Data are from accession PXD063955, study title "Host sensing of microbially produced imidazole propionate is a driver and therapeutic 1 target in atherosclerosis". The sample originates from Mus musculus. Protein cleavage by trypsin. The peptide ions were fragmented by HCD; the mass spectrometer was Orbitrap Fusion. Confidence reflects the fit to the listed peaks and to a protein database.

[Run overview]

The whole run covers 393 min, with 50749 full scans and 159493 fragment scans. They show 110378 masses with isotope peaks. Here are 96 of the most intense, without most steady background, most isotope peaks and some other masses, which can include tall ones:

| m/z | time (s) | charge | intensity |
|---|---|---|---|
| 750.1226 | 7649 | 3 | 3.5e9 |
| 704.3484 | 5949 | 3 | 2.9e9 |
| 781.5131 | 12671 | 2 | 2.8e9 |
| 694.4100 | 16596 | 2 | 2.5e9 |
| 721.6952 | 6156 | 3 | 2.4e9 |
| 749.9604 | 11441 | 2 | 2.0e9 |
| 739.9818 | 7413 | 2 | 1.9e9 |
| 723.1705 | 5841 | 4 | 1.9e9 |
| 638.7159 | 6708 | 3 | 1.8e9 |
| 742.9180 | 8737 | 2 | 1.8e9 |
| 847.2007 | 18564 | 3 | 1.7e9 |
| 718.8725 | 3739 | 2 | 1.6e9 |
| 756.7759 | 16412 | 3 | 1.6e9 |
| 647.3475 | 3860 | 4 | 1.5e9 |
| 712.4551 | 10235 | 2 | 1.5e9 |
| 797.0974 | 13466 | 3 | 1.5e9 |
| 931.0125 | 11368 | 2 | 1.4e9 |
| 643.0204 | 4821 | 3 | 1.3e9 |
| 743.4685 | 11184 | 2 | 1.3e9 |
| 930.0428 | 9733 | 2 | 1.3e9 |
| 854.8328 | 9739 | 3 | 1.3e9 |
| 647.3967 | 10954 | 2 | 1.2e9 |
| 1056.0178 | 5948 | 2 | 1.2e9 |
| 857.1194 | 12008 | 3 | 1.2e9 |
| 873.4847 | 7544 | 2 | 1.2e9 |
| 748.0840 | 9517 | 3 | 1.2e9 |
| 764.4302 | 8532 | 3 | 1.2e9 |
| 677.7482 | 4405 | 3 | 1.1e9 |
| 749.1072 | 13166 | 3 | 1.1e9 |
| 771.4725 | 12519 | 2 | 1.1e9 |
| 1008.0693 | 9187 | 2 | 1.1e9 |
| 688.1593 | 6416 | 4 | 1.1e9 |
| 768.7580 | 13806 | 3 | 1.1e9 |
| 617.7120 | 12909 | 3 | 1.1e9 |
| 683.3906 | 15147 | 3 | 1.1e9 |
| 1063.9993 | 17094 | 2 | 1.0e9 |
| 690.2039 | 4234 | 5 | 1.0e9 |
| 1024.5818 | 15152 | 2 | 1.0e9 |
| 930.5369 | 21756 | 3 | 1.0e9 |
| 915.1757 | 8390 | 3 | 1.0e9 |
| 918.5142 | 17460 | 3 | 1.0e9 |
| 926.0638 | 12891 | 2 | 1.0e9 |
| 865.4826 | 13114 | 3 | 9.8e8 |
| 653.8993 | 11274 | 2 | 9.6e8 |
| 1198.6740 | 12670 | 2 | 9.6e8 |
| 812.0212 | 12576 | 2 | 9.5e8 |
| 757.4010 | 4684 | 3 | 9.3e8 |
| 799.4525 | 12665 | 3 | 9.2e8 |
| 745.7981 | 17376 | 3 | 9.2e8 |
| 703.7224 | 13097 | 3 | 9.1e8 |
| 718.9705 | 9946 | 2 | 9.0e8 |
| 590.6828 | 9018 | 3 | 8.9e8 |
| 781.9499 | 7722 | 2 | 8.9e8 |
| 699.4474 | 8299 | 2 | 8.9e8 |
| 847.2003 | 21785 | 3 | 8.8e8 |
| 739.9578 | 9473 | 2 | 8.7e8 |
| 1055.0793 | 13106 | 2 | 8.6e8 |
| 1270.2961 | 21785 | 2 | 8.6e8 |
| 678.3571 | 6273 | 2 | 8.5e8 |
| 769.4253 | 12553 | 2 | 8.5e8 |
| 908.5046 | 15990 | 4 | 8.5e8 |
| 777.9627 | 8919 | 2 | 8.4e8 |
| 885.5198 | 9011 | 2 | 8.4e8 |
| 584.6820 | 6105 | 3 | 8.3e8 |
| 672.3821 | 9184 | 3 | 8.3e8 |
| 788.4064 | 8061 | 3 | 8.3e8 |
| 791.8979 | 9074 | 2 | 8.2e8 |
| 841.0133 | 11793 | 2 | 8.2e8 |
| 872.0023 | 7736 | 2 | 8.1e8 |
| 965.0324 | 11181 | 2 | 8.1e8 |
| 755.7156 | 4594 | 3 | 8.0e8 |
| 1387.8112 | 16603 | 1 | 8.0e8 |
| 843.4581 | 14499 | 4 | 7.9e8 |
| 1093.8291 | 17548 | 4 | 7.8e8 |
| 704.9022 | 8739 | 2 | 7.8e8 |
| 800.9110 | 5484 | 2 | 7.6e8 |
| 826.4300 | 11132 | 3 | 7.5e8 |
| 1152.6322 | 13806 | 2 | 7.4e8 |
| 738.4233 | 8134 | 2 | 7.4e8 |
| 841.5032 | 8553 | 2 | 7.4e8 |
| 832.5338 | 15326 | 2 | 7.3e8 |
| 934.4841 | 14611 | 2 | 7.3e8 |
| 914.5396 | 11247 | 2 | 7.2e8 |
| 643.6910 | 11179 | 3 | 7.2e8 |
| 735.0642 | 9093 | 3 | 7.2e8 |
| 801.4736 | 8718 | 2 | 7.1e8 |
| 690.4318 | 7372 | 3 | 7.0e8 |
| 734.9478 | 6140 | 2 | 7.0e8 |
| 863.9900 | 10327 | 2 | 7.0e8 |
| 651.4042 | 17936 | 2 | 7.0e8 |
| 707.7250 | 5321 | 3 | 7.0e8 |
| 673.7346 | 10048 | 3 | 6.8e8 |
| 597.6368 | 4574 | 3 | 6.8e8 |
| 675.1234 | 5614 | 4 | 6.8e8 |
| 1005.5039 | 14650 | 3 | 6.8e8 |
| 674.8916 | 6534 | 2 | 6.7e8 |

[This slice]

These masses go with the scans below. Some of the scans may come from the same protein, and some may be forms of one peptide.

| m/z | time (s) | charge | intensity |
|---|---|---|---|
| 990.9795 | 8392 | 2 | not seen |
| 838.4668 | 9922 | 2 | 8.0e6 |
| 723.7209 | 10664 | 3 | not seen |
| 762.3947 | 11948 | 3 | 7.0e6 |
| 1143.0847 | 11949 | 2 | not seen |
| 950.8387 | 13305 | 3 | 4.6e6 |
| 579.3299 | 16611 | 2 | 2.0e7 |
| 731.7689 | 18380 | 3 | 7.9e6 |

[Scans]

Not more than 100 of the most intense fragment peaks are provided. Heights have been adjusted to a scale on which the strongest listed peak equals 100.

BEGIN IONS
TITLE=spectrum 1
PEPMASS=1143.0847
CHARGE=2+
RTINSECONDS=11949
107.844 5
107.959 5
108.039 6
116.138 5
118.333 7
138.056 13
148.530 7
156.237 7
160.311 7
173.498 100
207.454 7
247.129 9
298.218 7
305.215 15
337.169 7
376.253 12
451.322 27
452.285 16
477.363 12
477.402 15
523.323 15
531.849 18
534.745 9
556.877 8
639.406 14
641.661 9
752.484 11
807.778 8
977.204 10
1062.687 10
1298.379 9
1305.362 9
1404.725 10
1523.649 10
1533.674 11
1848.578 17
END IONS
Fragment annotation:
451.32	y1 +K(tmtpro)
639.41	y3 +ST
752.48	y4 +L
452.29	b1 +(tmtpro)-F
523.32	b2 +A
1533.67	b11
305.22	cleaved tag
Peptide matches:
1. (tmtpro)-FAESMGFTNEDLSTK(tmtpro) (prob. 90%)
Source protein: N(4)-(beta-N-acetylglucosaminyl)-L-asparaginase (Aga, Q64191)

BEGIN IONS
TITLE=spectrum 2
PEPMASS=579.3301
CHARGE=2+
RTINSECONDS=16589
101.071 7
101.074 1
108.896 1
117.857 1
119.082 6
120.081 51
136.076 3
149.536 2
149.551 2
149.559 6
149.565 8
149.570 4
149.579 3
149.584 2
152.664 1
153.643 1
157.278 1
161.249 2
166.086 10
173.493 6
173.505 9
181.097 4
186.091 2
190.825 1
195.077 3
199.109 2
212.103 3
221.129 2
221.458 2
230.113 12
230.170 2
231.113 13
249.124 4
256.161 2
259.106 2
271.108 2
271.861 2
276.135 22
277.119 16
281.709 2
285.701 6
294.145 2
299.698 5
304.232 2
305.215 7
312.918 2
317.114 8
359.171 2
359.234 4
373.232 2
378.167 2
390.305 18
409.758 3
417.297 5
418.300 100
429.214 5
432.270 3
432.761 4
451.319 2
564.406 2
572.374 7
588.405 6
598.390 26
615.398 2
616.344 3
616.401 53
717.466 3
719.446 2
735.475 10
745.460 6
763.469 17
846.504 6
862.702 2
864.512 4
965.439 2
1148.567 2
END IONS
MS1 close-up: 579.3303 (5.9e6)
Fragment annotation:
166.09	y1 +F
294.15	y2 +Q
418.30	b1 +(tmtpro)-L
616.40	b3 +PT
763.47	b4 +F
864.51	b5 +T
276.14	y2-H2O
277.12	y2-NH3
378.17	y3-NH3
598.39	b3-H2O
745.46	b4-H2O
846.50	b5-H2O
390.31	a1
588.41	a3
735.48	a4
181.10	PT-H2O internal
199.11	PT internal
212.10	TQ-H2O internal
221.13	TF-CO internal
230.11	TQ internal
231.11	TF-H2O internal
249.12	TF internal
101.07	immonium Q
120.08	immonium F
305.22	cleaved tag
Peptide matches:
1. (tmtpro)-LPTFTQF (prob. 95%)
Source protein: N(4)-(beta-N-acetylglucosaminyl)-L-asparaginase (Aga, Q64191)

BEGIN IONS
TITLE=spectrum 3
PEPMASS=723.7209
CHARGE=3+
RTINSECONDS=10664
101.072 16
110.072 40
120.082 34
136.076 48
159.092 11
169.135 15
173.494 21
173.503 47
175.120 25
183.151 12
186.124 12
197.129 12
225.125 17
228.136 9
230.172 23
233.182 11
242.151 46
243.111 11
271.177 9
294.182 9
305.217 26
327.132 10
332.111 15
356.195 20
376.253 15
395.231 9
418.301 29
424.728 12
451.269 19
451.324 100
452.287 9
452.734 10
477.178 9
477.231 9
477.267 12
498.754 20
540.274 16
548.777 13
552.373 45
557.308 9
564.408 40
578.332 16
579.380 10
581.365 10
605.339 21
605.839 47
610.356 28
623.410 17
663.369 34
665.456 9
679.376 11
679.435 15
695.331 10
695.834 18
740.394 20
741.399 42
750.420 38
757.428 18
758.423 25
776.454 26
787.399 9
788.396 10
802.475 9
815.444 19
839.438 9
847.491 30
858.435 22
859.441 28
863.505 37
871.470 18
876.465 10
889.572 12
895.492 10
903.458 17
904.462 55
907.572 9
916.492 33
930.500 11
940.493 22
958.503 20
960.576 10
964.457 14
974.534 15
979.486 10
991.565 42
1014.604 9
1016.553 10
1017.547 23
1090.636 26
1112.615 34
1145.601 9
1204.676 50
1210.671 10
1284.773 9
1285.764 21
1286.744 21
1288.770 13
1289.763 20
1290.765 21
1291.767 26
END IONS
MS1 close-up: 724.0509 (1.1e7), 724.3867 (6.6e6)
Fragment annotation:
175.12	y1 +R
758.42	y8
815.44	y9 +G
916.49	y10 +T
1112.62	y12 +PV
605.34	y13^2+ +P
452.29	b1 +(tmtpro)-F
610.36	b3 +SA
757.43	b4 +F
871.47	b6 +GG
958.50	b7 +S
271.18	y2-NH3
741.40	y8-NH3
940.49	b7-H2O
120.08	immonium F
305.22	cleaved tag
605.84	y13^2+ M+1
Peptide matches:
1. (tmtpro)-FSAFGGSPPVTGPGSASALR at M+2 (prob. 99%)
Source protein: DNA-directed RNA polymerase I subunit RPA34 (Polr1g, Q76KJ5)

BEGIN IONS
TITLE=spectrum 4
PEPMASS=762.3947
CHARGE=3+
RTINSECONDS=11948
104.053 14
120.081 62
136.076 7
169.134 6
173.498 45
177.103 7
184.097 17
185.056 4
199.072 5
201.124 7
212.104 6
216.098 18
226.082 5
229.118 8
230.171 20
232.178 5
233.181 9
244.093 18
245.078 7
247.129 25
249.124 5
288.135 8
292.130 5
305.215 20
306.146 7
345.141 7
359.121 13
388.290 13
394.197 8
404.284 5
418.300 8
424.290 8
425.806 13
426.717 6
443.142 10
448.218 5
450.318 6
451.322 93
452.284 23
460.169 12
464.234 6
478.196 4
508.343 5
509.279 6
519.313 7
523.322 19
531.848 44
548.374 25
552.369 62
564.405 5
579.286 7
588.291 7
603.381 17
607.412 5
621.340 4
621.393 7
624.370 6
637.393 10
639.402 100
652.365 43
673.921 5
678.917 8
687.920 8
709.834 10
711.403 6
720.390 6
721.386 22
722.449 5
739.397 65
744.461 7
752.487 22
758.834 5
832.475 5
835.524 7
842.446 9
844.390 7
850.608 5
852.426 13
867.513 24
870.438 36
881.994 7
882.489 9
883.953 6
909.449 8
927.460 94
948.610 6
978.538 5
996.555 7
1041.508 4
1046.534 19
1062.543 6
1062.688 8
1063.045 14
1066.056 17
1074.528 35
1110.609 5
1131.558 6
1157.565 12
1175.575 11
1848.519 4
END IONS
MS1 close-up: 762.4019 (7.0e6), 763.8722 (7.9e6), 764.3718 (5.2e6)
The same neutral mass as scan 1, in a different charge state and at about the same time. The peaks in common include that scan's b1, b2, y1, y3 and y4.
Fragment annotation:
451.32	y1 +K(tmtpro)
552.37	y2 +T
639.40	y3 +S
752.49	y4 +L
867.51	y5 +D
996.56	y6 +E
1110.61	y7 +N
588.29	y13^3+
452.28	b1 +(tmtpro)-F
523.32	b2 +A
652.37	b3 +E
739.40	b4 +S
870.44	b5 +M
927.46	b6 +G
1074.53	b7 +F
1175.58	b8 +T
621.39	y3-H2O
978.54	y6-H2O
721.39	b4-H2O
852.43	b5-H2O
909.45	b6-H2O
1157.57	b8-H2O
424.29	a1
624.37	a3
711.40	a4
842.45	a5
1046.53	a7
201.12	LS internal
216.10	TN internal
226.08	NE-H2O internal
229.12	DL internal
244.09	NE internal
245.08	ED internal
249.12	FT internal
288.14	GFT-H2O internal
306.15	GFT internal
345.14	TNE internal
359.12	NED internal
460.17	TNED internal
104.05	immonium M
120.08	immonium F
305.22	cleaved tag
Peptide matches:
1. (tmtpro)-FAESMGFTNEDLSTK(tmtpro) (prob. 99%)
Source protein: N(4)-(beta-N-acetylglucosaminyl)-L-asparaginase (Aga, Q64191)

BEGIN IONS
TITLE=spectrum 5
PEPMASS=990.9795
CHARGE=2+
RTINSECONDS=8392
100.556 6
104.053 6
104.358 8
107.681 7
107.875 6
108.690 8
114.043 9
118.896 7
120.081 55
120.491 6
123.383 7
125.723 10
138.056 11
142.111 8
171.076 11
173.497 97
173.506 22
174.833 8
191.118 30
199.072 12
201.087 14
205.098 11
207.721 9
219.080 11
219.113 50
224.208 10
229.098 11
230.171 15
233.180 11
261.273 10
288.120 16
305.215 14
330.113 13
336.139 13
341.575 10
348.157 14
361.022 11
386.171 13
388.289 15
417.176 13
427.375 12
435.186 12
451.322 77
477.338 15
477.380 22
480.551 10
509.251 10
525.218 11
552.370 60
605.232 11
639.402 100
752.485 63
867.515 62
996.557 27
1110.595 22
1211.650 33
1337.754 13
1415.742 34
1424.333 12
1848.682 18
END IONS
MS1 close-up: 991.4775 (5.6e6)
Against scan 1, this peptide measures about 304.21 Da lighter. Recurring here: that scan's y1, y3 and y4. Moved by the same mass: that scan's b2 to 219.11.
Fragment annotation:
451.32	y1 +K(tmtpro)
552.37	y2 +T
639.40	y3 +S
752.49	y4 +L
867.52	y5 +D
996.56	y6 +E
1110.60	y7 +N
1211.65	y8 +T
1415.74	y10 +GF
219.11	b2 +FA
348.16	b3 +E
435.19	b4 +S
417.18	b4-H2O
191.12	a2
201.09	AE internal
205.10	GF internal
219.08	SM internal
288.12	AES internal
336.14	MGF internal
104.05	immonium M
120.08	immonium F
305.22	cleaved tag
Peptide matches:
1. FAESMGFTNEDLSTK(tmtpro) (prob. 99%)
Source protein: N(4)-(beta-N-acetylglucosaminyl)-L-asparaginase (Aga, Q64191)

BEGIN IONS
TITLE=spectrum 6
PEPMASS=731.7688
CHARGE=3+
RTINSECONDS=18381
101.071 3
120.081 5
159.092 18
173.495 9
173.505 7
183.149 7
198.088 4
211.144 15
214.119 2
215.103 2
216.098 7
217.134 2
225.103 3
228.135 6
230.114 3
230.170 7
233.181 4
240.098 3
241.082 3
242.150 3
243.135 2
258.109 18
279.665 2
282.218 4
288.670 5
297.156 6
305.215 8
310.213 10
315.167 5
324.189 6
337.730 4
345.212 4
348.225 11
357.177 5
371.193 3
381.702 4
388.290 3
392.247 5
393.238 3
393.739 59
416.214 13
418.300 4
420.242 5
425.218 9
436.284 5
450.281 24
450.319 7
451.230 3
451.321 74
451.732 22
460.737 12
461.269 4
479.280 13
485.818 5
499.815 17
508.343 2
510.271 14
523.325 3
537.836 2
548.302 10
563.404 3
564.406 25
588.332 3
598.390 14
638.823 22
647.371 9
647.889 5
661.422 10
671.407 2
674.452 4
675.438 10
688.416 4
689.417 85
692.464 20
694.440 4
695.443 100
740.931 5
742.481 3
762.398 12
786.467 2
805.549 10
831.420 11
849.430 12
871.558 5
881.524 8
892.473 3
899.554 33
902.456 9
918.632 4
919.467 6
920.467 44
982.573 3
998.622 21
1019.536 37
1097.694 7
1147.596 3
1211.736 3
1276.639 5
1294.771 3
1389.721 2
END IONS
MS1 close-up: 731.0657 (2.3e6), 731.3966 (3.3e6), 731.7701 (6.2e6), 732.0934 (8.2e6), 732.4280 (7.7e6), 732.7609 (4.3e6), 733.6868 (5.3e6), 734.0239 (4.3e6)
Fragment annotation:
451.32	y1 +K(tmtpro)
598.39	y2 +F
695.44	y3 +P
348.23	y3^2+
881.52	y4 +W
982.57	y5 +T
392.25	b1 +(tmtpro)-S
479.28	b2 +S
689.42	b4 +PL
786.47	b5 +P
899.55	b6 +L
998.62	b7 +V
1097.69	b8 +V
1211.74	b9 +N
461.27	b2-H2O
671.41	b4-H2O
661.42	a4
871.56	a6
297.16	VNT-H2O internal
310.21	PLV internal
315.17	VNT internal
523.33	PLVVN internal
120.08	immonium F
159.09	immonium W
305.22	cleaved tag
Peptide matches:
1. (tmtpro)-SSPLPLVVNTWPFK(tmtpro) (prob. 99%)
Source protein: N(4)-(beta-N-acetylglucosaminyl)-L-asparaginase (Aga, Q64191)

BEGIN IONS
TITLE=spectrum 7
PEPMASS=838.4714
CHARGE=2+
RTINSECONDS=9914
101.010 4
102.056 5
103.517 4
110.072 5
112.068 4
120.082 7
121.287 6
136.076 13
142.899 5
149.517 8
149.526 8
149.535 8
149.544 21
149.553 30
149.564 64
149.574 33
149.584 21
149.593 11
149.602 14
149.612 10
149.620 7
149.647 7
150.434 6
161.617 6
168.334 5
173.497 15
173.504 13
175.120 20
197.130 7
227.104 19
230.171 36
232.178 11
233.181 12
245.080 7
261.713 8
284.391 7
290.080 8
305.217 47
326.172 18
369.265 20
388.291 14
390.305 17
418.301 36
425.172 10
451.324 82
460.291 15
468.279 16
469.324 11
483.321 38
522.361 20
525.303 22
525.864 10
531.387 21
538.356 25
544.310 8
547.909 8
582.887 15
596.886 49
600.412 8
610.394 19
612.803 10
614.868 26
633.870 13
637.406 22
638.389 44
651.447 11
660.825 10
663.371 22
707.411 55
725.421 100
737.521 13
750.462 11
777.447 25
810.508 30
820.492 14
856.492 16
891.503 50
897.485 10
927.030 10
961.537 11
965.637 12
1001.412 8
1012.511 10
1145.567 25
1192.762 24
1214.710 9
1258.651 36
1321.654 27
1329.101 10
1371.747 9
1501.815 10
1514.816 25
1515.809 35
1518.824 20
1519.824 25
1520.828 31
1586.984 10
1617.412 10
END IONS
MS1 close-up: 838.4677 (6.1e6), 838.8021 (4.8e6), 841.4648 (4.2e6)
Fragment annotation:
175.12	y1 +R
460.29	y4 +SVV
856.49	y8
1145.57	y10 +C(cam)E
1258.65	y11 +L
418.30	b1 +(tmtpro)-I
531.39	b2 +L
891.50	b5 +C(cam)EA
390.31	a1
102.06	immonium E
305.22	cleaved tag
Peptide matches:
1. (tmtpro)-ILC(cam)EAPVESVVR (prob. 90%)
Source protein: Aspartate--tRNA ligase, mitochondrial (Dars2, Q8BIP0)
Probable second peptide in the scan: (tmtpro)-K(tmtpro)VEINPPDDMEWK(tmtpro) (3+, m/z 838.46): y1 451.32, y2 637.41, y4 897.49, b3 965.64, y5 1012.51, b5 1192.76, y8 1321.65

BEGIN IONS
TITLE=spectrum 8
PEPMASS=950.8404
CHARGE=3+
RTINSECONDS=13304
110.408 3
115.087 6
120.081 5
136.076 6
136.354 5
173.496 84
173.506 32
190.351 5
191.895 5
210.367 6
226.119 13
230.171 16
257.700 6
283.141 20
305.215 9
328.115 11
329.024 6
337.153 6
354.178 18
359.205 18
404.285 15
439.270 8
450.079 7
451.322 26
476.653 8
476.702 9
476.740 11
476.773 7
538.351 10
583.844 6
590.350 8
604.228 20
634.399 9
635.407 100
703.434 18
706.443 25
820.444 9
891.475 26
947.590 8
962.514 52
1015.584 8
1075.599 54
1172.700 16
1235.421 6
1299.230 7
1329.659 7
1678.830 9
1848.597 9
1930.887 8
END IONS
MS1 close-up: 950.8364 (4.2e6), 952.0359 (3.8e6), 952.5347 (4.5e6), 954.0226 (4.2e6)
Fragment annotation:
451.32	y1 +K(tmtpro)
538.35	y2 +S
635.41	y3 +P
706.44	y4 +A
947.59	y7 +GAL
1172.70	y9 +PQ
404.29	b1 +(tmtpro)-V
590.35	b3 +GE
820.44	b5 +TE
891.48	b6 +A
962.51	b7 +A
1075.60	b8 +L
1678.83	b13
226.12	PQ internal
283.14	PQG internal
328.12	PDD internal
354.18	PQGA internal
604.23	PDDFE internal
120.08	immonium F
305.22	cleaved tag
Peptide matches:
1. (tmtpro)-VGETEAALPDDFEPQGALAPSK(tmtpro) (prob. 99%)
Source protein: DNA-directed RNA polymerase I subunit RPA34 (Polr1g, Q76KJ5)

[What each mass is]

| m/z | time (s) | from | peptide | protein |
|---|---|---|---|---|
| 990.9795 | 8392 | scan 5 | FAESMGFTNEDLSTK(tmtpro) | Aga |
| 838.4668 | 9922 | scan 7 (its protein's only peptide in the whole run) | (tmtpro)-ILC(cam)EAPVESVVR | Dars2 (rests on one peptide) |
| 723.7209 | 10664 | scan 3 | (tmtpro)-FSAFGGSPPVTGPGSASALR at M+2 | Polr1g |
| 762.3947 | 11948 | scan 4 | (tmtpro)-FAESMGFTNEDLSTK(tmtpro) | Aga |
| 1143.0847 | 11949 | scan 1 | (tmtpro)-FAESMGFTNEDLSTK(tmtpro) | Aga |
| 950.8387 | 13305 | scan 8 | (tmtpro)-VGETEAALPDDFEPQGALAPSK(tmtpro) | Polr1g |
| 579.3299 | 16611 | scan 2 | (tmtpro)-LPTFTQF | Aga |
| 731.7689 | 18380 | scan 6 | (tmtpro)-SSPLPLVVNTWPFK(tmtpro) | Aga |

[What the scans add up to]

- Scans 1, 2, 4, 5 and 6: 3 peptides of N(4)-(beta-N-acetylglucosaminyl)-L-asparaginase (Aga, Q64191). These scans cover residues 24-37, 135-149 and 320-326 of its 346 residues.
- Scans 3 and 8: 2 peptides of DNA-directed RNA polymerase I subunit RPA34 (Polr1g, Q76KJ5). These scans cover residues 150-169 and 370-391 of its 399 residues.